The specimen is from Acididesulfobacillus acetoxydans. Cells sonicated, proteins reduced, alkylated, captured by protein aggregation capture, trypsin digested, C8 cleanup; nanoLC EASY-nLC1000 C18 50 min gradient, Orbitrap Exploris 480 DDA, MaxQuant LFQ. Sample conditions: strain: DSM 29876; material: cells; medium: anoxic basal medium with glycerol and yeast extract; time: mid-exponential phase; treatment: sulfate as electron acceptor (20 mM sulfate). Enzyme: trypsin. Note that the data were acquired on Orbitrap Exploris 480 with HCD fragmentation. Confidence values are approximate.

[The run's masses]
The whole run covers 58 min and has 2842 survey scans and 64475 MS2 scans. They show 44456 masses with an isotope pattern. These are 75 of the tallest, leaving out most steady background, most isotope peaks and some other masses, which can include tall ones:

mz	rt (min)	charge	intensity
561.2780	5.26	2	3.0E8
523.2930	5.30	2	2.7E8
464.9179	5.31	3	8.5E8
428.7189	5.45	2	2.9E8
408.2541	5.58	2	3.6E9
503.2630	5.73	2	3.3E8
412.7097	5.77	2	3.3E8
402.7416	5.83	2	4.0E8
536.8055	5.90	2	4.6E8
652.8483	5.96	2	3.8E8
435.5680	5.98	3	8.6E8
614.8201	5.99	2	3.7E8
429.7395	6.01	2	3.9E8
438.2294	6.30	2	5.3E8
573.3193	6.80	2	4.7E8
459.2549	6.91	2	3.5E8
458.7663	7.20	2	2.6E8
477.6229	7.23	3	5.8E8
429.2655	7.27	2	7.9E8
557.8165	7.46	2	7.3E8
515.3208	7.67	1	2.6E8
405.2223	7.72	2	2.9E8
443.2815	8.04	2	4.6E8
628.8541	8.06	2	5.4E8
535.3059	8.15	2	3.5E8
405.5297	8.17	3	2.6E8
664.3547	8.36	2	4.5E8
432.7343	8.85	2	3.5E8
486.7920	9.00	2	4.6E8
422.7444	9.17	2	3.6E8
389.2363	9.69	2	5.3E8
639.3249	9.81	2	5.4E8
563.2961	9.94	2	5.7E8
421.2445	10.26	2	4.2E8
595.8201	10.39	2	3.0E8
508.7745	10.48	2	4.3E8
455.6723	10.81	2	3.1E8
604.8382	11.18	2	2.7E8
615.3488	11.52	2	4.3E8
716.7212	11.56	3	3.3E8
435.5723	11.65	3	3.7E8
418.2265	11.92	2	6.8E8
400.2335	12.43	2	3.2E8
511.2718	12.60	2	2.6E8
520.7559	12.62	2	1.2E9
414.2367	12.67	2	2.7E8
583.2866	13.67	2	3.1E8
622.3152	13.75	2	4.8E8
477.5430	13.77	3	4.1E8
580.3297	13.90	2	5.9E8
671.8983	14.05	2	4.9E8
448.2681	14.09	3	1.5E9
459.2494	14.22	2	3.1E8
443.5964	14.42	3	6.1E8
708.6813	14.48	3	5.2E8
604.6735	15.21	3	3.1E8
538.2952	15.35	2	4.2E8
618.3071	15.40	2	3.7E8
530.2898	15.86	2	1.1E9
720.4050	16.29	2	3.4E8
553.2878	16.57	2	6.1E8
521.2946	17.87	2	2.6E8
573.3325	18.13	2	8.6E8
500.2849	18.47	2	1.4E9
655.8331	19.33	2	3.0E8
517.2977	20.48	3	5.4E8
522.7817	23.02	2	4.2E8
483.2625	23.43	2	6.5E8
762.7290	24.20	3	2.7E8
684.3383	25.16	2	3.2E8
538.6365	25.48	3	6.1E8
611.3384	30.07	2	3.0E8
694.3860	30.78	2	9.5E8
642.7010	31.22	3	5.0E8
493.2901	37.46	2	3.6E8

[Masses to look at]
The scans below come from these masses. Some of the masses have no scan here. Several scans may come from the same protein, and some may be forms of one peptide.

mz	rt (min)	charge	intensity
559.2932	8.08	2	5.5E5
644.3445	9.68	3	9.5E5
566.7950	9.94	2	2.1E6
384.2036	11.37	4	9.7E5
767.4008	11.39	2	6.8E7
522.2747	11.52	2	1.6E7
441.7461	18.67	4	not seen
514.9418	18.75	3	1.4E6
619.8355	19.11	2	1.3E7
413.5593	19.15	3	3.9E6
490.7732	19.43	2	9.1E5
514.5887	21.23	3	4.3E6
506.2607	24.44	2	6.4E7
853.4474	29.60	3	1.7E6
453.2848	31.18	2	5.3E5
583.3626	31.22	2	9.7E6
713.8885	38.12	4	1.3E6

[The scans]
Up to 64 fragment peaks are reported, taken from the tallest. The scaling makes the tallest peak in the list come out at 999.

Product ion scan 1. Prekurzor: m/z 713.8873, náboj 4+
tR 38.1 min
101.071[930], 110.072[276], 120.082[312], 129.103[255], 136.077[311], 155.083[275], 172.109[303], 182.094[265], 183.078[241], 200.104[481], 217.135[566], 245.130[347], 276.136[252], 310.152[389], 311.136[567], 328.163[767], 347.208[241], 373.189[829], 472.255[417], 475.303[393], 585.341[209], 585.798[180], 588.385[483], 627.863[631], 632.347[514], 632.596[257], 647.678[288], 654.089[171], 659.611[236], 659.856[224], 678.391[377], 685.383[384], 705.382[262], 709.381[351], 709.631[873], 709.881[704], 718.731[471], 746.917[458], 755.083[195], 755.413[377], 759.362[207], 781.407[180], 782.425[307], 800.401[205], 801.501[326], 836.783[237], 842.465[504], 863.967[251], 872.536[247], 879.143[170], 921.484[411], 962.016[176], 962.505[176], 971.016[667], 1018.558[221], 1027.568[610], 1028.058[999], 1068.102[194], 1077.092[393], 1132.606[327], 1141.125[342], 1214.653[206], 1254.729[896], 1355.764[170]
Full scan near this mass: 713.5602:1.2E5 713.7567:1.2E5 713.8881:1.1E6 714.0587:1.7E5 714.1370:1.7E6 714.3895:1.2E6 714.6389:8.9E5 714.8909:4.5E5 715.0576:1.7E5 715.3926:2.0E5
Ranked matches:
1. QAQPFQVIVDYAHTPDGLANVLKTAR - firm, 99%
Explained peaks:
101.071[930] = a1, 110.072[276] = immonium H, 120.082[312] = immonium F, 129.103[255] = n/a, 136.077[311] = immonium Y, 155.083[275] = n/a, 172.109[303] = a2, 182.094[265] = b2-H2O, 183.078[241] = b2-NH3, 200.104[481] = b2, 217.135[566] = int(PF-CO), 245.130[347] = int(PF), 276.136[252] = int(FQ), 310.152[389] = b3-H2O, 311.136[567] = b3-NH3, 328.163[767] = b3, 347.208[241] = y3, 373.189[829] = int(QPF), 472.255[417] = int(PFQV), 475.303[393] = y4, 585.341[209] = int(PFQVI), 585.798[180] = n/a, 588.385[483] = y5, 627.863[631] = y12^2, 632.347[514] = n/a, 632.596[257] = n/a, 647.678[288] = y18^3, 654.089[171] = n/a, 659.611[236] = n/a, 659.856[224] = n/a, 678.391[377] = y13^2, 685.383[384] = y19^3, 705.382[262] = n/a, 709.381[351] = parent-H2O^4, 709.631[873] = parent-NH3^4, 709.881[704] = parent-NH3^4 iso1, 718.731[471] = n/a, 746.917[458] = y14^2, 755.083[195] = n/a, 755.413[377] = n/a, 759.362[207] = n/a, 781.407[180] = b7-H2O, 782.425[307] = y15^2, 800.401[205] = n/a, 801.501[326] = y7, 836.783[237] = n/a, 842.465[504] = y23^3, 863.967[251] = y16^2, 872.536[247] = y8, 879.143[170] = n/a, 921.484[411] = y17^2, 962.016[176] = y18-H2O^2, 962.505[176] = y18-NH3^2, 971.016[667] = y18^2, 1018.558[221] = y19-H2O^2, 1027.568[610] = y19^2, 1028.058[999] = n/a, 1068.102[194] = y20-H2O^2, 1077.092[393] = y20^2, 1132.606[327] = y21-NH3^2, 1141.125[342] = y21^2, 1214.653[206] = y22^2, 1254.729[896] = y12, 1355.764[170] = y13

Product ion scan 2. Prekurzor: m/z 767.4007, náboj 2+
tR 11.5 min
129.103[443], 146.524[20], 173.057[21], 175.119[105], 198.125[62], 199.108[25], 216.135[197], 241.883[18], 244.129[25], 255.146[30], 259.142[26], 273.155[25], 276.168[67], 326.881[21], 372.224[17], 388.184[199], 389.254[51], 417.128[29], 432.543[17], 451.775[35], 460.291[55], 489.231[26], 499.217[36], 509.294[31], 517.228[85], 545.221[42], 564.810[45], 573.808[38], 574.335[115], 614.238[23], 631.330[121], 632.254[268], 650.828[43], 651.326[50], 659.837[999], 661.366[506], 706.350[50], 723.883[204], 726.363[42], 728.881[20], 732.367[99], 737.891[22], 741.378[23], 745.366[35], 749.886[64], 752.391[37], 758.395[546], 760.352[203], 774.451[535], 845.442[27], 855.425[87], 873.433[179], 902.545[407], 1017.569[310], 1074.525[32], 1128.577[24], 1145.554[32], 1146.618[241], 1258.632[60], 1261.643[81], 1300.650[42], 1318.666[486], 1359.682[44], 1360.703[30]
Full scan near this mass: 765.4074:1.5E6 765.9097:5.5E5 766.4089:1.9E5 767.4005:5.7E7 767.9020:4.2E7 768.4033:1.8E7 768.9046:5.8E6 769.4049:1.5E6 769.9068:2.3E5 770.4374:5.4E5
Ranked matches:
1. SKGDEDKLSNALTR - firm, 99%
Explained peaks:
129.103[443] = n/a, 146.524[20] = n/a, 173.057[21] = int(GD), 175.119[105] = y1, 198.125[62] = b2-H2O, 199.108[25] = b2-NH3, 216.135[197] = b2, 241.883[18] = n/a, 244.129[25] = int(DK), 255.146[30] = b3-H2O, 259.142[26] = y2-NH3, 273.155[25] = b3, 276.168[67] = y2, 326.881[21] = n/a, 372.224[17] = y3-NH3, 388.184[199] = b4, 389.254[51] = y3, 417.128[29] = int(GDED), 432.543[17] = n/a, 451.775[35] = y8^2, 460.291[55] = y4, 489.231[26] = a5, 499.217[36] = b5-H2O, 509.294[31] = y9^2, 517.228[85] = b5, 545.221[42] = n/a, 564.810[45] = y10-H2O^2, 573.808[38] = y10^2, 574.335[115] = y5, 614.238[23] = b6-H2O, 631.330[121] = y11^2, 632.254[268] = b6, 650.828[43] = y12-H2O^2, 651.326[50] = y12-NH3^2, 659.837[999] = y12^2, 661.366[506] = y6, 706.350[50] = n/a, 723.883[204] = y13^2, 726.363[42] = n/a, 728.881[20] = n/a, 732.367[99] = n/a, 737.891[22] = n/a, 741.378[23] = n/a, 745.366[35] = n/a, 749.886[64] = n/a, 752.391[37] = n/a, 758.395[546] = parent-H2O^2, 760.352[203] = b7, 774.451[535] = y7, 845.442[27] = a8, 855.425[87] = b8-H2O, 873.433[179] = b8, 902.545[407] = y8, 1017.569[310] = y9, 1074.525[32] = n/a, 1128.577[24] = n/a, 1145.554[32] = b11, 1146.618[241] = y10, 1258.632[60] = b12, 1261.643[81] = y11, 1300.650[42] = y12-H2O, 1318.666[486] = y12, 1359.682[44] = b13, 1360.703[30] = n/a

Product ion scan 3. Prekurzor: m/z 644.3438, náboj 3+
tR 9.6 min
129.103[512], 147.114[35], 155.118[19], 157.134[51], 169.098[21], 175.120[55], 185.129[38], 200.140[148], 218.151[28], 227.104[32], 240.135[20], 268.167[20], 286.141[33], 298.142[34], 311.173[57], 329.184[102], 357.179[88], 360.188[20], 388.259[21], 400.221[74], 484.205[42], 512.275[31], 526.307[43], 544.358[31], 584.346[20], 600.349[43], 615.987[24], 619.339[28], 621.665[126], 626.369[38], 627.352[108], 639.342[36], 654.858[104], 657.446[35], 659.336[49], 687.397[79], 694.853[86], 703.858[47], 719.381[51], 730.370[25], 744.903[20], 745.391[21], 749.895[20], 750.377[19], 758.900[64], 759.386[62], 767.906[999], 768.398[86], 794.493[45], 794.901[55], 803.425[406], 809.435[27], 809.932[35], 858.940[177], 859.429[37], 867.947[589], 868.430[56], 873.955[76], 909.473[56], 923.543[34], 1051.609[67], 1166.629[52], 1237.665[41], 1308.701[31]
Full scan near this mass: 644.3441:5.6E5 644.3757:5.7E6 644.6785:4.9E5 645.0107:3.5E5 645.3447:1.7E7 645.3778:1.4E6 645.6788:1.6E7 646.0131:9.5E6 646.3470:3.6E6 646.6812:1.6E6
Ranked matches:
1. LAEEDPTIRVSKNTETK - good, 90%
Explained peaks:
129.103[512] = y1-H2O, 147.114[35] = y1, 155.118[19] = n/a, 157.134[51] = a2, 169.098[21] = n/a, 175.120[55] = n/a, 185.129[38] = b2, 200.140[148] = n/a, 218.151[28] = n/a, 227.104[32] = n/a, 240.135[20] = n/a, 268.167[20] = n/a, 286.141[33] = n/a, 298.142[34] = n/a, 311.173[57] = n/a, 329.184[102] = n/a, 357.179[88] = n/a, 360.188[20] = n/a, 388.259[21] = n/a, 400.221[74] = n/a, 484.205[42] = n/a, 512.275[31] = n/a, 526.307[43] = n/a, 544.358[31] = n/a, 584.346[20] = n/a, 600.349[43] = n/a, 615.987[24] = n/a, 619.339[28] = n/a, 621.665[126] = n/a, 626.369[38] = n/a, 627.352[108] = n/a, 639.342[36] = n/a, 654.858[104] = n/a, 657.446[35] = n/a, 659.336[49] = n/a, 687.397[79] = y12^2, 694.853[86] = n/a, 703.858[47] = n/a, 719.381[51] = n/a, 730.370[25] = n/a, 744.903[20] = y13^2, 745.391[21] = n/a, 749.895[20] = n/a, 750.377[19] = n/a, 758.900[64] = n/a, 759.386[62] = n/a, 767.906[999] = n/a, 768.398[86] = n/a, 794.493[45] = n/a, 794.901[55] = n/a, 803.425[406] = n/a, 809.435[27] = y14^2, 809.932[35] = y14^2 iso1, 858.940[177] = n/a, 859.429[37] = n/a, 867.947[589] = n/a, 868.430[56] = n/a, 873.955[76] = y15^2, 909.473[56] = y16^2, 923.543[34] = n/a, 1051.609[67] = n/a, 1166.629[52] = n/a, 1237.665[41] = n/a, 1308.701[31] = n/a
Likely interfering peptide: AKEAPEAADQEHLRGLAK/3 at m/z 645.34, with 200.140 b2; 218.151 y2; 329.184 b3; 388.259 y4; 400.221 b4; 544.358 y5; 657.446 y6; 768.398 b8; 923.543 y8; 1051.609 y9

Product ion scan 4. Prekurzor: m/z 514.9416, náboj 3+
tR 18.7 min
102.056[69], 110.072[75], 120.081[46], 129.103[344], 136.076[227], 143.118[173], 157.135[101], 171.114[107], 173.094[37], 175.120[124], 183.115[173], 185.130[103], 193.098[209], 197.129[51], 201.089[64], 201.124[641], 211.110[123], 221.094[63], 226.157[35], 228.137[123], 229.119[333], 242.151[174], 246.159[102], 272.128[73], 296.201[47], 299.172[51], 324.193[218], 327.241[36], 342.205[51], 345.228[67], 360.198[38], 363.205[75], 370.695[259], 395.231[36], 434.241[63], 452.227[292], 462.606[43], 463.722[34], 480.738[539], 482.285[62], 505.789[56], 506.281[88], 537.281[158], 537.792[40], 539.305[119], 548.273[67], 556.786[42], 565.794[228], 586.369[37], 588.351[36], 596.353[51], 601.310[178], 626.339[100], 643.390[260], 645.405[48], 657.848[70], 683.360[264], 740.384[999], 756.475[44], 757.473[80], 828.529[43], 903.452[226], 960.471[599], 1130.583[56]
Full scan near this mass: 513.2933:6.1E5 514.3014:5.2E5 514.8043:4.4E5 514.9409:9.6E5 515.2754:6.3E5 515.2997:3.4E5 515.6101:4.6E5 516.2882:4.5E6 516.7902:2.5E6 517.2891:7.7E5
Ranked matches:
1. EVLAGLGYGGSGHVAR - firm, 99%
Explained peaks:
102.056[69] = a1, 110.072[75] = immonium H, 120.081[46] = n/a, 129.103[344] = n/a, 136.076[227] = immonium Y, 143.118[173] = int(GL-CO), 157.135[101] = int(LA-CO), 171.114[107] = int(GL), 173.094[37] = n/a, 175.120[124] = y1, 183.115[173] = n/a, 185.130[103] = int(LA), 193.098[209] = int(GY-CO), 197.129[51] = n/a, 201.089[64] = n/a, 201.124[641] = a2, 211.110[123] = b2-H2O, 221.094[63] = int(GY), 226.157[35] = n/a, 228.137[123] = int(GLG), 229.119[333] = b2, 242.151[174] = int(LAG), 246.159[102] = y2, 272.128[73] = n/a, 296.201[47] = n/a, 299.172[51] = int(AGLG), 324.193[218] = b3-H2O, 327.241[36] = n/a, 342.205[51] = b3, 345.228[67] = y3, 360.198[38] = n/a, 363.205[75] = n/a, 370.695[259] = y8^2, 395.231[36] = b4-H2O, 434.241[63] = n/a, 452.227[292] = y9^2, 462.606[43] = n/a, 463.722[34] = n/a, 480.738[539] = y10^2, 482.285[62] = y4, 505.789[56] = n/a, 506.281[88] = n/a, 537.281[158] = y11^2, 537.792[40] = n/a, 539.305[119] = y5, 548.273[67] = n/a, 556.786[42] = y12-H2O^2, 565.794[228] = y12^2, 586.369[37] = n/a, 588.351[36] = n/a, 596.353[51] = n/a, 601.310[178] = y13^2, 626.339[100] = y6, 643.390[260] = n/a, 645.405[48] = n/a, 657.848[70] = y14^2, 683.360[264] = y7, 740.384[999] = y8, 756.475[44] = n/a, 757.473[80] = n/a, 828.529[43] = n/a, 903.452[226] = y9, 960.471[599] = y10, 1130.583[56] = y12

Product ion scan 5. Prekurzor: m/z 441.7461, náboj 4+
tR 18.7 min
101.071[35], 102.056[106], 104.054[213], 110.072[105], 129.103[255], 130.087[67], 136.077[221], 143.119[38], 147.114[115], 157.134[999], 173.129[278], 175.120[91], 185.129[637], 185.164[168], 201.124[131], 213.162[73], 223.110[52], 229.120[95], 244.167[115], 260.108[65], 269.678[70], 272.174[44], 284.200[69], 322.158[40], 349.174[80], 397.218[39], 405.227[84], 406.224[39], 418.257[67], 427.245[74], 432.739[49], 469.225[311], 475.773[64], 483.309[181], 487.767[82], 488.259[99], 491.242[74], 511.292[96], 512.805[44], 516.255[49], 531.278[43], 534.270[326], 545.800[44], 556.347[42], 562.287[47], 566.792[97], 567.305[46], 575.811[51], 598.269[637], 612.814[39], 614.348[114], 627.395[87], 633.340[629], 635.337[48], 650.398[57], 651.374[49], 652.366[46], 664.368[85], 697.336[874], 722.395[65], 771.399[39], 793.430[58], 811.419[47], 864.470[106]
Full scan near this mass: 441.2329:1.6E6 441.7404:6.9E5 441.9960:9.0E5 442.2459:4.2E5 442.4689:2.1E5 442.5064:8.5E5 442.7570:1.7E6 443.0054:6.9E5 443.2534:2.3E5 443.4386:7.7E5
Ranked matches:
1. GRVLGMEADGKYQVIK - firm, 99%
Explained peaks:
101.071[35] = immonium Q, 102.056[106] = immonium E, 104.054[213] = immonium M, 110.072[105] = n/a, 129.103[255] = y1-H2O, 130.087[67] = y1-NH3, 136.077[221] = immonium Y, 143.119[38] = n/a, 147.114[115] = y1, 157.134[999] = n/a, 173.129[278] = n/a, 175.120[91] = n/a, 185.129[637] = n/a, 185.164[168] = n/a, 201.124[131] = n/a, 213.162[73] = n/a, 223.110[52] = n/a, 229.120[95] = n/a, 244.167[115] = y4^2, 260.108[65] = n/a, 269.678[70] = n/a, 272.174[44] = n/a, 284.200[69] = n/a, 322.158[40] = n/a, 349.174[80] = n/a, 397.218[39] = n/a, 405.227[84] = n/a, 406.224[39] = n/a, 418.257[67] = y7^2, 427.245[74] = n/a, 432.739[49] = n/a, 469.225[311] = n/a, 475.773[64] = y8^2, 483.309[181] = b5, 487.767[82] = n/a, 488.259[99] = n/a, 491.242[74] = n/a, 511.292[96] = y9^2, 512.805[44] = n/a, 516.255[49] = n/a, 531.278[43] = n/a, 534.270[326] = n/a, 545.800[44] = n/a, 556.347[42] = n/a, 562.287[47] = n/a, 566.792[97] = n/a, 567.305[46] = y10-NH3^2, 575.811[51] = y10^2, 598.269[637] = n/a, 612.814[39] = n/a, 614.348[114] = b6, 627.395[87] = n/a, 633.340[629] = n/a, 635.337[48] = n/a, 650.398[57] = y5, 651.374[49] = n/a, 652.366[46] = n/a, 664.368[85] = n/a, 697.336[874] = n/a, 722.395[65] = n/a, 771.399[39] = n/a, 793.430[58] = n/a, 811.419[47] = n/a, 864.470[106] = n/a

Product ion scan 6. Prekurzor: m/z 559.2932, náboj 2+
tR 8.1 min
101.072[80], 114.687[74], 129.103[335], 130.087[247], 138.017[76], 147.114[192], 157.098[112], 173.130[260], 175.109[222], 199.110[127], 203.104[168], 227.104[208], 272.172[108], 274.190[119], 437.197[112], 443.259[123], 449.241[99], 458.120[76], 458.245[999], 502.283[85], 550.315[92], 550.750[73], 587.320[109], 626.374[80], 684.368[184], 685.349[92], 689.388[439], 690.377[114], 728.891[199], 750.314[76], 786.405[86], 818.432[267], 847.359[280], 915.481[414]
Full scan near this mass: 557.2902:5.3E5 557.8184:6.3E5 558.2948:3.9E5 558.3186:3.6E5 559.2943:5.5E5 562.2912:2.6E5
Ranked matches:
1. TTPEATEIQK - good, 90%
Explained peaks:
101.072[80] = immonium Q, 114.687[74] = n/a, 129.103[335] = y1-H2O, 130.087[247] = y1-NH3, 138.017[76] = n/a, 147.114[192] = y1, 157.098[112] = n/a, 173.130[260] = n/a, 175.109[222] = a2, 199.110[127] = int(TP), 203.104[168] = b2, 227.104[208] = int(PE), 272.172[108] = n/a, 274.190[119] = n/a, 437.197[112] = n/a, 443.259[123] = n/a, 449.241[99] = y8-H2O^2, 458.120[76] = n/a, 458.245[999] = y8^2, 502.283[85] = n/a, 550.315[92] = n/a, 550.750[73] = n/a, 587.320[109] = n/a, 626.374[80] = n/a, 684.368[184] = n/a, 685.349[92] = n/a, 689.388[439] = y6, 690.377[114] = n/a, 728.891[199] = n/a, 750.314[76] = n/a, 786.405[86] = n/a, 818.432[267] = y7, 847.359[280] = n/a, 915.481[414] = y8

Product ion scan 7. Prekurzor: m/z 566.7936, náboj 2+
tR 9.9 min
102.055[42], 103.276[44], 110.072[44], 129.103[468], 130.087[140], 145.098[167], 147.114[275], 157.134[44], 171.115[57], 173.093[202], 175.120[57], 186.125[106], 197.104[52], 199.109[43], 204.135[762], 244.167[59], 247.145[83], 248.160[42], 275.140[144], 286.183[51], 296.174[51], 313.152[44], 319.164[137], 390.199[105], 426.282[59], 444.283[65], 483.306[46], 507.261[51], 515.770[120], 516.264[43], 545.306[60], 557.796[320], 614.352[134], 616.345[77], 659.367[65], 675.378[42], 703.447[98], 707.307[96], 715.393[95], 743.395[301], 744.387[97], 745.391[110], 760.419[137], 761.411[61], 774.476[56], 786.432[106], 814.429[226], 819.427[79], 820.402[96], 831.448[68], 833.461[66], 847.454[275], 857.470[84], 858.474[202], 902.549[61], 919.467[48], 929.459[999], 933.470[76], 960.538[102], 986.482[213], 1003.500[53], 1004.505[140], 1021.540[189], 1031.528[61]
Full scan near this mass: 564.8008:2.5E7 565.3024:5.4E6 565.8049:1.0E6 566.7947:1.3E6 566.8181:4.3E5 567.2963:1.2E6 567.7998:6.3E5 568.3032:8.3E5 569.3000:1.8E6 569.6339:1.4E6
Relative to scan 5, this peptide measures about 631.38 Da lighter. Recurring here: that scan's b5, b6 and y1.
Ranked matches:
1. GRVLGMEADGK - firm, 99%
Explained peaks:
102.055[42] = immonium E, 103.276[44] = n/a, 110.072[44] = n/a, 129.103[468] = y1-H2O, 130.087[140] = y1-NH3, 145.098[167] = n/a, 147.114[275] = y1, 157.134[44] = n/a, 171.115[57] = int(LG), 173.093[202] = n/a, 175.120[57] = n/a, 186.125[106] = y2-H2O, 197.104[52] = b2-NH3, 199.109[43] = n/a, 204.135[762] = y2, 244.167[59] = n/a, 247.145[83] = n/a, 248.160[42] = n/a, 275.140[144] = n/a, 286.183[51] = n/a, 296.174[51] = b3-NH3, 313.152[44] = n/a, 319.164[137] = y3, 390.199[105] = y4, 426.282[59] = b4, 444.283[65] = n/a, 483.306[46] = b5, 507.261[51] = n/a, 515.770[120] = n/a, 516.264[43] = n/a, 545.306[60] = n/a, 557.796[320] = parent-H2O^2, 614.352[134] = b6, 616.345[77] = n/a, 659.367[65] = n/a, 675.378[42] = n/a, 703.447[98] = n/a, 707.307[96] = y7, 715.393[95] = a7, 743.395[301] = b7, 744.387[97] = n/a, 745.391[110] = n/a, 760.419[137] = n/a, 761.411[61] = n/a, 774.476[56] = n/a, 786.432[106] = a8, 814.429[226] = b8, 819.427[79] = n/a, 820.402[96] = y8, 831.448[68] = n/a, 833.461[66] = n/a, 847.454[275] = n/a, 857.470[84] = n/a, 858.474[202] = n/a, 902.549[61] = n/a, 919.467[48] = y9, 929.459[999] = b9, 933.470[76] = n/a, 960.538[102] = n/a, 986.482[213] = b10, 1003.500[53] = n/a, 1004.505[140] = n/a, 1021.540[189] = n/a, 1031.528[61] = n/a

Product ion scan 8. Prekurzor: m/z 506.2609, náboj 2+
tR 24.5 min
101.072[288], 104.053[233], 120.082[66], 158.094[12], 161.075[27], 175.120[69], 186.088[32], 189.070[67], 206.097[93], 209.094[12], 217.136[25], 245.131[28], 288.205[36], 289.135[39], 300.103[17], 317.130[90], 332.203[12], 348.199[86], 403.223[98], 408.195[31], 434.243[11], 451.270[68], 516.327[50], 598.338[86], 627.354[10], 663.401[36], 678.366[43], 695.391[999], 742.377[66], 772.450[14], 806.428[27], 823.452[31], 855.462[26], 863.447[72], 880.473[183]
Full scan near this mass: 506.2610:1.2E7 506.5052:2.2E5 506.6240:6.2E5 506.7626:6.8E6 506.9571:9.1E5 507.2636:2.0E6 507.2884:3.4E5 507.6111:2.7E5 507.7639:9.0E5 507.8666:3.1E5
Ranked matches:
1. MGQPFYLR - firm, 99%
Explained peaks:
101.072[288] = immonium Q, 104.053[233] = immonium M, 120.082[66] = immonium F, 158.094[12] = y1-NH3, 161.075[27] = a2, 175.120[69] = y1, 186.088[32] = int(GQ), 189.070[67] = b2, 206.097[93] = n/a, 209.094[12] = n/a, 217.136[25] = int(PF-CO), 245.131[28] = int(PF), 288.205[36] = y2, 289.135[39] = a3, 300.103[17] = b3-NH3, 317.130[90] = b3, 332.203[12] = n/a, 348.199[86] = y5^2, 403.223[98] = n/a, 408.195[31] = int(PFY), 434.243[11] = y3-NH3, 451.270[68] = y3, 516.327[50] = n/a, 598.338[86] = y4, 627.354[10] = n/a, 663.401[36] = n/a, 678.366[43] = y5-NH3, 695.391[999] = y5, 742.377[66] = n/a, 772.450[14] = n/a, 806.428[27] = y6-NH3, 823.452[31] = y6, 855.462[26] = n/a, 863.447[72] = y7-NH3, 880.473[183] = y7
Likely interfering peptide: LREIDDLFGGRVK/3 at m/z 506.62, with 516.327 y5; 627.354 b5; 663.401 y6; 742.377 b6; 855.462 b7

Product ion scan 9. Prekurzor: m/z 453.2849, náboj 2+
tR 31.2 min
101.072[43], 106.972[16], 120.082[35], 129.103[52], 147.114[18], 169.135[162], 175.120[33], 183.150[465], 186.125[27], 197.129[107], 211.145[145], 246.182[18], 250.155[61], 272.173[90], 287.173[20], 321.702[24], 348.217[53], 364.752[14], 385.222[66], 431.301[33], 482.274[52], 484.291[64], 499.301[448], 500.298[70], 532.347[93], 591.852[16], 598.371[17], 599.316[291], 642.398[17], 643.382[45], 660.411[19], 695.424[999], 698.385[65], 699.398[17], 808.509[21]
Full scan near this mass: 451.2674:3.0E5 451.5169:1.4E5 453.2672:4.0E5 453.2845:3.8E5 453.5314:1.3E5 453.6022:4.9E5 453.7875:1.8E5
Ranked matches:
1. PLPVPQVR - firm, 99%
Explained peaks:
101.072[43] = immonium Q, 106.972[16] = n/a, 120.082[35] = n/a, 129.103[52] = n/a, 147.114[18] = n/a, 169.135[162] = int(PV-CO), 175.120[33] = y1, 183.150[465] = a2, 186.125[27] = n/a, 197.129[107] = int(PV), 211.145[145] = b2, 246.182[18] = n/a, 250.155[61] = y4^2, 272.173[90] = n/a, 287.173[20] = n/a, 321.702[24] = n/a, 348.217[53] = y6^2, 364.752[14] = n/a, 385.222[66] = y3-NH3, 431.301[33] = n/a, 482.274[52] = y4-NH3, 484.291[64] = n/a, 499.301[448] = y4, 500.298[70] = n/a, 532.347[93] = n/a, 591.852[16] = n/a, 598.371[17] = y5, 599.316[291] = n/a, 642.398[17] = n/a, 643.382[45] = n/a, 660.411[19] = n/a, 695.424[999] = y6, 698.385[65] = n/a, 699.398[17] = n/a, 808.509[21] = y7

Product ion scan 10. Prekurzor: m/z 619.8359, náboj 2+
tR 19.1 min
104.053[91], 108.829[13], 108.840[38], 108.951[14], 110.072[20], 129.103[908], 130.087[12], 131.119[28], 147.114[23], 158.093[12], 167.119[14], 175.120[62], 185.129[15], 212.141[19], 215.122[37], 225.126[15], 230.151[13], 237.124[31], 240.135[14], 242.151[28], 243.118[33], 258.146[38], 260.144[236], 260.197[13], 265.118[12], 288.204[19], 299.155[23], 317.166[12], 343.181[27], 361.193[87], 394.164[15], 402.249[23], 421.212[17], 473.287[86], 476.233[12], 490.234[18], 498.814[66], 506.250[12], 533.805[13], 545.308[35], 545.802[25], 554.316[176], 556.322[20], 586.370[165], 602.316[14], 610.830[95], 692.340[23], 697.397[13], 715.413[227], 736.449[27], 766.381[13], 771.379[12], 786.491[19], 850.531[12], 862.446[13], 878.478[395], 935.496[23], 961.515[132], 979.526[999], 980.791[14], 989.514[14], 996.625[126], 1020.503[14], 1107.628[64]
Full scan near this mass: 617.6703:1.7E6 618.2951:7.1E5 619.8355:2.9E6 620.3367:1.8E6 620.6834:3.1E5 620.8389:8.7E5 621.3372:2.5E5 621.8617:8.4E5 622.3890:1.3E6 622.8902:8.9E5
Ranked matches:
1. MKTYELANLR - firm, 99%
Explained peaks:
104.053[91] = immonium M, 108.829[13] = n/a, 108.840[38] = n/a, 108.951[14] = n/a, 110.072[20] = n/a, 129.103[908] = n/a, 130.087[12] = n/a, 131.119[28] = n/a, 147.114[23] = n/a, 158.093[12] = y1-NH3, 167.119[14] = n/a, 175.120[62] = y1, 185.129[15] = int(LA), 212.141[19] = int(KT-H2O), 215.122[37] = n/a, 225.126[15] = n/a, 230.151[13] = int(KT), 237.124[31] = int(TY-CO), 240.135[14] = n/a, 242.151[28] = n/a, 243.118[33] = b2-NH3, 258.146[38] = n/a, 260.144[236] = b2, 260.197[13] = n/a, 265.118[12] = int(TY), 288.204[19] = y2, 299.155[23] = n/a, 317.166[12] = n/a, 343.181[27] = b3-H2O, 361.193[87] = b3, 394.164[15] = int(TYE), 402.249[23] = y3, 421.212[17] = n/a, 473.287[86] = y4, 476.233[12] = b8^2, 490.234[18] = n/a, 498.814[66] = n/a, 506.250[12] = b4-H2O, 533.805[13] = n/a, 545.308[35] = y9-H2O^2, 545.802[25] = y9-NH3^2, 554.316[176] = y9^2, 556.322[20] = n/a, 586.370[165] = y5, 602.316[14] = n/a, 610.830[95] = parent-H2O^2, 692.340[23] = n/a, 697.397[13] = y6-H2O, 715.413[227] = y6, 736.449[27] = n/a, 766.381[13] = b6, 771.379[12] = n/a, 786.491[19] = n/a, 850.531[12] = n/a, 862.446[13] = n/a, 878.478[395] = y7, 935.496[23] = n/a, 961.515[132] = y8-H2O, 979.526[999] = y8, 980.791[14] = n/a, 989.514[14] = n/a, 996.625[126] = n/a, 1020.503[14] = n/a, 1107.628[64] = y9

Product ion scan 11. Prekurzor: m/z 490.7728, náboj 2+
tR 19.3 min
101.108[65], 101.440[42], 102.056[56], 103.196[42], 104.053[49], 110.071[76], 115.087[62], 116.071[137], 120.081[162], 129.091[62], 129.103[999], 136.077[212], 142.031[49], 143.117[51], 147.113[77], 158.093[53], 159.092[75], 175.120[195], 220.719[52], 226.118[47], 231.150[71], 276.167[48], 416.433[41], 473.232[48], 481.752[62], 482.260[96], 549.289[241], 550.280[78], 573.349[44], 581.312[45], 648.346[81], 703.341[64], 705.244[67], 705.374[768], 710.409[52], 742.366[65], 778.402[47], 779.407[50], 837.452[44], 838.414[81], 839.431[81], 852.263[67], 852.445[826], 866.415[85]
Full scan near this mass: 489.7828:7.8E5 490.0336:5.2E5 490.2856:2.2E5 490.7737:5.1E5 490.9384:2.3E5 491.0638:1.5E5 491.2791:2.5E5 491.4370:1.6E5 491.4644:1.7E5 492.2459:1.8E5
Ranked matches:
1. KFGVGVSMR - firm, 99%
Explained peaks:
101.108[65] = a1, 101.440[42] = n/a, 102.056[56] = n/a, 103.196[42] = n/a, 104.053[49] = immonium M, 110.071[76] = n/a, 115.087[62] = n/a, 116.071[137] = n/a, 120.081[162] = immonium F, 129.091[62] = n/a, 129.103[999] = n/a, 136.077[212] = n/a, 142.031[49] = n/a, 143.117[51] = n/a, 147.113[77] = n/a, 158.093[53] = y1-NH3, 159.092[75] = n/a, 175.120[195] = y1, 220.719[52] = n/a, 226.118[47] = n/a, 231.150[71] = n/a, 276.167[48] = b2, 416.433[41] = n/a, 473.232[48] = n/a, 481.752[62] = n/a, 482.260[96] = parent-NH3^2, 549.289[241] = y5, 550.280[78] = n/a, 573.349[44] = n/a, 581.312[45] = n/a, 648.346[81] = y6, 703.341[64] = n/a, 705.244[67] = n/a, 705.374[768] = y7, 710.409[52] = n/a, 742.366[65] = n/a, 778.402[47] = n/a, 779.407[50] = n/a, 837.452[44] = n/a, 838.414[81] = n/a, 839.431[81] = n/a, 852.263[67] = n/a, 852.445[826] = y8, 866.415[85] = n/a

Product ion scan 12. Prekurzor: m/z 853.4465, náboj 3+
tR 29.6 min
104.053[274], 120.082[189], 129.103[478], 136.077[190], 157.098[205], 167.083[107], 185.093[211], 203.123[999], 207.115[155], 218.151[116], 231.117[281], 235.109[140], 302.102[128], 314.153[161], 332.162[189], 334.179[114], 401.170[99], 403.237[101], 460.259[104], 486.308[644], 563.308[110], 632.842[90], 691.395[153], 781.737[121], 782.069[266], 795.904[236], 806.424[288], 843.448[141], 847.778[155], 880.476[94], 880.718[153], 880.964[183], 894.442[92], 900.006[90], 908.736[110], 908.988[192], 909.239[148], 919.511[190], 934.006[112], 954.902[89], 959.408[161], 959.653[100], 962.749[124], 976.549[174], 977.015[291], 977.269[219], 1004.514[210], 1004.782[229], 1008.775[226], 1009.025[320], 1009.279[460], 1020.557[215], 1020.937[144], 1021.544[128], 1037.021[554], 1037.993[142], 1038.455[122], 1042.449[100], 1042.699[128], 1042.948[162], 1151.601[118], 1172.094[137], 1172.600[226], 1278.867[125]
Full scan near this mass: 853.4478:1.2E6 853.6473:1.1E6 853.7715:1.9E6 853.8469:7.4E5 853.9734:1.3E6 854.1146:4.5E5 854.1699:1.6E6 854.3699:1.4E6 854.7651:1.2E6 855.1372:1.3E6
Ranked matches:
1. SKGDEDKLSNALTRLAEEDPTIR - tentative, 60%
Explained peaks:
104.053[274] = n/a, 120.082[189] = n/a, 129.103[478] = n/a, 136.077[190] = n/a, 157.098[205] = n/a, 167.083[107] = n/a, 185.093[211] = n/a, 203.123[999] = n/a, 207.115[155] = n/a, 218.151[116] = n/a, 231.117[281] = n/a, 235.109[140] = n/a, 302.102[128] = n/a, 314.153[161] = n/a, 332.162[189] = n/a, 334.179[114] = n/a, 401.170[99] = n/a, 403.237[101] = n/a, 460.259[104] = n/a, 486.308[644] = y4, 563.308[110] = n/a, 632.842[90] = n/a, 691.395[153] = n/a, 781.737[121] = y21^3, 782.069[266] = y21^3 iso1, 795.904[236] = n/a, 806.424[288] = b15-NH3^2, 843.448[141] = y15^2, 847.778[155] = parent-NH3^3, 880.476[94] = n/a, 880.718[153] = n/a, 880.964[183] = n/a, 894.442[92] = n/a, 900.006[90] = n/a, 908.736[110] = n/a, 908.988[192] = n/a, 909.239[148] = n/a, 919.511[190] = n/a, 934.006[112] = n/a, 954.902[89] = n/a, 959.408[161] = n/a, 959.653[100] = n/a, 962.749[124] = n/a, 976.549[174] = n/a, 977.015[291] = n/a, 977.269[219] = n/a, 1004.514[210] = n/a, 1004.782[229] = n/a, 1008.775[226] = n/a, 1009.025[320] = n/a, 1009.279[460] = n/a, 1020.557[215] = n/a, 1020.937[144] = n/a, 1021.544[128] = y18^2, 1037.021[554] = b19^2, 1037.993[142] = n/a, 1038.455[122] = n/a, 1042.449[100] = n/a, 1042.699[128] = n/a, 1042.948[162] = n/a, 1151.601[118] = n/a, 1172.094[137] = y21^2, 1172.600[226] = y21^2 iso1, 1278.867[125] = n/a

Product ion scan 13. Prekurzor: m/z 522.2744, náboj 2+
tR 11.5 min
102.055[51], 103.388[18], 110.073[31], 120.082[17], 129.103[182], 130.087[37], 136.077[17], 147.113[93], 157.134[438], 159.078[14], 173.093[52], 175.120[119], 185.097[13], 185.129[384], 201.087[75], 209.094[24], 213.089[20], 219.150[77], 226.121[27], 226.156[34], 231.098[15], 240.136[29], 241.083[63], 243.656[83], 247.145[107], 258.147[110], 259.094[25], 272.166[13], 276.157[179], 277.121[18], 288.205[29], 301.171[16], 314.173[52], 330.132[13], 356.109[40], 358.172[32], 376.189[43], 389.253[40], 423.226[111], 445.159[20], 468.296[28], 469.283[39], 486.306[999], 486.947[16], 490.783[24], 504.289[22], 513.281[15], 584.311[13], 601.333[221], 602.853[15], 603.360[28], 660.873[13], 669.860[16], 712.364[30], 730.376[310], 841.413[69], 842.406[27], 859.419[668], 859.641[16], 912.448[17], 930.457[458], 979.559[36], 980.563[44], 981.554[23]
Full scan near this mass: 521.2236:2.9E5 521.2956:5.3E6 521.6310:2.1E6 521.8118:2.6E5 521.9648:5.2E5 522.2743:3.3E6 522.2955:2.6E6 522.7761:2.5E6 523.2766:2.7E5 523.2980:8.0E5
Against scan 3, the neutral mass is about 887.48 Da lighter. Recurring here: that scan's b2. Moved by the same mass, divided by the ion's charge: scan 3's y12^2 to 243.656 (y4^2 here), y13^2 to 301.171 (y5^2 here).
Ranked matches:
1. LAEEDPTIR - firm, 99%
Explained peaks:
102.055[51] = immonium E, 103.388[18] = n/a, 110.073[31] = n/a, 120.082[17] = n/a, 129.103[182] = n/a, 130.087[37] = n/a, 136.077[17] = n/a, 147.113[93] = n/a, 157.134[438] = a2, 159.078[14] = n/a, 173.093[52] = int(AE-CO), 175.120[119] = y1, 185.097[13] = n/a, 185.129[384] = b2, 201.087[75] = int(AE), 209.094[24] = n/a, 213.089[20] = int(DP), 219.150[77] = n/a, 226.121[27] = n/a, 226.156[34] = n/a, 231.098[15] = int(EE-CO), 240.136[29] = n/a, 241.083[63] = int(EE-H2O), 243.656[83] = y4^2, 247.145[107] = n/a, 258.147[110] = n/a, 259.094[25] = int(EE), 272.166[13] = n/a, 276.157[179] = n/a, 277.121[18] = n/a, 288.205[29] = y2, 301.171[16] = y5^2, 314.173[52] = b3, 330.132[13] = int(AEE), 356.109[40] = n/a, 358.172[32] = n/a, 376.189[43] = n/a, 389.253[40] = y3, 423.226[111] = n/a, 445.159[20] = int(AEED), 468.296[28] = y4-H2O, 469.283[39] = y4-NH3, 486.306[999] = y4, 486.947[16] = n/a, 490.783[24] = n/a, 504.289[22] = n/a, 513.281[15] = n/a, 584.311[13] = y5-NH3, 601.333[221] = y5, 602.853[15] = n/a, 603.360[28] = n/a, 660.873[13] = n/a, 669.860[16] = n/a, 712.364[30] = y6-H2O, 730.376[310] = y6, 841.413[69] = y7-H2O, 842.406[27] = n/a, 859.419[668] = y7, 859.641[16] = n/a, 912.448[17] = y8-H2O, 930.457[458] = y8, 979.559[36] = n/a, 980.563[44] = n/a, 981.554[23] = n/a

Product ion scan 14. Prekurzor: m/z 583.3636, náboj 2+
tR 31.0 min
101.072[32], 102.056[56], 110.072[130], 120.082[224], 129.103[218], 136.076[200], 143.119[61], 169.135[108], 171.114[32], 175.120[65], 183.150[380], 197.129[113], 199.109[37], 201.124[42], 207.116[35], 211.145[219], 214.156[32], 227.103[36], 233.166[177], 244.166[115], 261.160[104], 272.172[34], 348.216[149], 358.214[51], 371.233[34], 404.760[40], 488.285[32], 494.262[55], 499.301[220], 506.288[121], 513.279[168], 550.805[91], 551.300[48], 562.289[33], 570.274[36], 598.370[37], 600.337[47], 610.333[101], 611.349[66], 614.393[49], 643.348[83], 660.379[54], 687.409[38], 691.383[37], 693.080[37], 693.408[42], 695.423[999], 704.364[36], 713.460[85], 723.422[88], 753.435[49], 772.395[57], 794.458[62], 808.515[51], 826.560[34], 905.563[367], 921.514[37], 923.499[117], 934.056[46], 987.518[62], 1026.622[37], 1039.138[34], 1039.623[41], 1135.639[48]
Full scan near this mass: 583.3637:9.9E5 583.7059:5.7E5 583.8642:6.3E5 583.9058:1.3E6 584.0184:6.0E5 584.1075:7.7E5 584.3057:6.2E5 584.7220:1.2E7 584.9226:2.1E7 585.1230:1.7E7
Relative to scan 9, this peptide measures about 260.16 Da heavier. The peaks in common include that scan's y1, y4, y5, y6, y6^2 and y7.
Ranked matches:
1. FLPLPVPQVR - firm, 99%
Explained peaks:
101.072[32] = immonium Q, 102.056[56] = n/a, 110.072[130] = n/a, 120.082[224] = immonium F, 129.103[218] = n/a, 136.076[200] = n/a, 143.119[61] = n/a, 169.135[108] = n/a, 171.114[32] = n/a, 175.120[65] = y1, 183.150[380] = n/a, 197.129[113] = n/a, 199.109[37] = n/a, 201.124[42] = n/a, 207.116[35] = n/a, 211.145[219] = n/a, 214.156[32] = n/a, 227.103[36] = n/a, 233.166[177] = a2, 244.166[115] = n/a, 261.160[104] = b2, 272.172[34] = n/a, 348.216[149] = y6^2, 358.214[51] = b3, 371.233[34] = n/a, 404.760[40] = y7^2, 488.285[32] = n/a, 494.262[55] = n/a, 499.301[220] = y4, 506.288[121] = n/a, 513.279[168] = n/a, 550.805[91] = n/a, 551.300[48] = n/a, 562.289[33] = n/a, 570.274[36] = n/a, 598.370[37] = y5, 600.337[47] = n/a, 610.333[101] = n/a, 611.349[66] = n/a, 614.393[49] = n/a, 643.348[83] = n/a, 660.379[54] = n/a, 687.409[38] = n/a, 691.383[37] = n/a, 693.080[37] = n/a, 693.408[42] = n/a, 695.423[999] = y6, 704.364[36] = n/a, 713.460[85] = n/a, 723.422[88] = n/a, 753.435[49] = n/a, 772.395[57] = n/a, 794.458[62] = n/a, 808.515[51] = y7, 826.560[34] = n/a, 905.563[367] = y8, 921.514[37] = n/a, 923.499[117] = n/a, 934.056[46] = n/a, 987.518[62] = n/a, 1026.622[37] = n/a, 1039.138[34] = n/a, 1039.623[41] = n/a, 1135.639[48] = n/a
Likely interfering peptide: RLQDPLAELVKIEPK/3 at m/z 583.68, with 244.166 y2; 513.279 b4; 610.333 b5; 614.393 y5; 713.460 y6; 723.422 b6; 794.458 b7; 923.499 b8; 1026.622 y9

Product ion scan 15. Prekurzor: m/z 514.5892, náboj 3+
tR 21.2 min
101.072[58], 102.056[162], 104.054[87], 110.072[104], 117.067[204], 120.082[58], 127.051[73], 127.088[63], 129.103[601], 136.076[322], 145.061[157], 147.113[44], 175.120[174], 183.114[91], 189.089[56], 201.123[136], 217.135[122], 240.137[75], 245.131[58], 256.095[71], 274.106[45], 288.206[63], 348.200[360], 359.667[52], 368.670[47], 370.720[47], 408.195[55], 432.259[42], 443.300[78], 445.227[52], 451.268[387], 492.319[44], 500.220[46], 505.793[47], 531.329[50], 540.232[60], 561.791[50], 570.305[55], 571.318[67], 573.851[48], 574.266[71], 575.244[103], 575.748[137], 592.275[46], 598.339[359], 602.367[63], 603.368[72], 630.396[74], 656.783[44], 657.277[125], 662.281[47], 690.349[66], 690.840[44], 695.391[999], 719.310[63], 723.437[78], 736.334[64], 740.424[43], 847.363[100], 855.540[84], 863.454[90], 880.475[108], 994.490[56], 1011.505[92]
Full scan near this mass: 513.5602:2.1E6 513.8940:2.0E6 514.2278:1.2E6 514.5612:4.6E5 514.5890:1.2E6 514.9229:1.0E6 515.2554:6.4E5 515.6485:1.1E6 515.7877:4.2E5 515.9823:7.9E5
Against scan 8, this peptide measures about 530.24 Da heavier. The peaks in common include that scan's y1, y2, y3, y4, y5, y5^2 and y7. Moved by the same mass: scan 8's b2 to 719.310 (b7 here), b3 to 847.363 (b8 here).
Ranked matches:
1. GSEEKMGQPFYLR - firm, 99%
Explained peaks:
101.072[58] = immonium Q, 102.056[162] = immonium E, 104.054[87] = immonium M, 110.072[104] = n/a, 117.067[204] = a2, 120.082[58] = immonium F, 127.051[73] = b2-H2O, 127.088[63] = n/a, 129.103[601] = n/a, 136.076[322] = immonium Y, 145.061[157] = b2, 147.113[44] = n/a, 175.120[174] = y1, 183.114[91] = n/a, 189.089[56] = n/a, 201.123[136] = n/a, 217.135[122] = int(PF-CO), 240.137[75] = n/a, 245.131[58] = int(PF), 256.095[71] = b3-H2O, 274.106[45] = b3, 288.206[63] = y2, 348.200[360] = y5^2, 359.667[52] = n/a, 368.670[47] = n/a, 370.720[47] = n/a, 408.195[55] = int(PFY), 432.259[42] = n/a, 443.300[78] = n/a, 445.227[52] = int(KMGQ), 451.268[387] = y3, 492.319[44] = n/a, 500.220[46] = n/a, 505.793[47] = n/a, 531.329[50] = n/a, 540.232[60] = n/a, 561.791[50] = y9-NH3^2, 570.305[55] = y9^2, 571.318[67] = n/a, 573.851[48] = n/a, 574.266[71] = n/a, 575.244[103] = n/a, 575.748[137] = n/a, 592.275[46] = n/a, 598.339[359] = y4, 602.367[63] = n/a, 603.368[72] = n/a, 630.396[74] = n/a, 656.783[44] = n/a, 657.277[125] = n/a, 662.281[47] = b6, 690.349[66] = y11-H2O^2, 690.840[44] = y11-NH3^2, 695.391[999] = y5, 719.310[63] = b7, 723.437[78] = n/a, 736.334[64] = n/a, 740.424[43] = n/a, 847.363[100] = b8, 855.540[84] = n/a, 863.454[90] = y7-NH3, 880.475[108] = y7, 994.490[56] = y8-NH3, 1011.505[92] = y8

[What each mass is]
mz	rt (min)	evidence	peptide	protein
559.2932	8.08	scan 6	TTPEATEIQK	murE
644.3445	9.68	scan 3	LAEEDPTIRVSKNTETK	Elongation factor G (A0A8S0VWZ4)
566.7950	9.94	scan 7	GRVLGMEADGK	Elongation factor G (A0A8S0VWZ4)
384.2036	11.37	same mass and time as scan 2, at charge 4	SKGDEDKLSNALTR	Elongation factor G (A0A8S0VWZ4)
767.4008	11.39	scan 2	SKGDEDKLSNALTR	Elongation factor G (A0A8S0VWZ4)
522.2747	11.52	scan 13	LAEEDPTIR	Elongation factor G (A0A8S0VWZ4)
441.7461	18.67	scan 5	GRVLGMEADGKYQVIK	Elongation factor G (A0A8S0VWZ4)
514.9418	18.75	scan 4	EVLAGLGYGGSGHVAR	murE
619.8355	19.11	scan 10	MKTYELANLR	Elongation factor G (A0A8S0VWZ4)
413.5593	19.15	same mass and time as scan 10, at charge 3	MKTYELANLR	Elongation factor G (A0A8S0VWZ4)
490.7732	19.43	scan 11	KFGVGVSMR	Elongation factor G (A0A8S0VWZ4)
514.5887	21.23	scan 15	GSEEKMGQPFYLR	Elongation factor G (A0A8S0VWZ4)
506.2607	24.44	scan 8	MGQPFYLR	Elongation factor G (A0A8S0VWZ4)
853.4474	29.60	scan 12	SKGDEDKLSNALTRLAEEDPTIR (uncertain)	Elongation factor G (A0A8S0VWZ4), if the peptide is right
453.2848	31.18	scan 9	PLPVPQVR	murE
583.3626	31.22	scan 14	FLPLPVPQVR	murE
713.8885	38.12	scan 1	QAQPFQVIVDYAHTPDGLANVLKTAR	murE

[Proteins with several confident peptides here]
- Scans 1, 4, 6, 9 and 14: 5 peptides of UDP-N-acetylmuramoyl-L-alanyl-D-glutamate--2,6-diaminopimelate ligase (murE, A0A8S0VYC2). These scans cover residues 79-88, 160-169, 348-373 and 487-502 of its 502 residues.
- Scans 2, 3, 5, 7, 8, 10, 11, 13 and 15: 9 peptides of Elongation factor G (DEACI_2069, A0A8S0VWZ4). These scans cover residues 1-10, 325-337, 394-424, 446-454 and 605-620 of its 673 residues. Scan 12 may belong here too.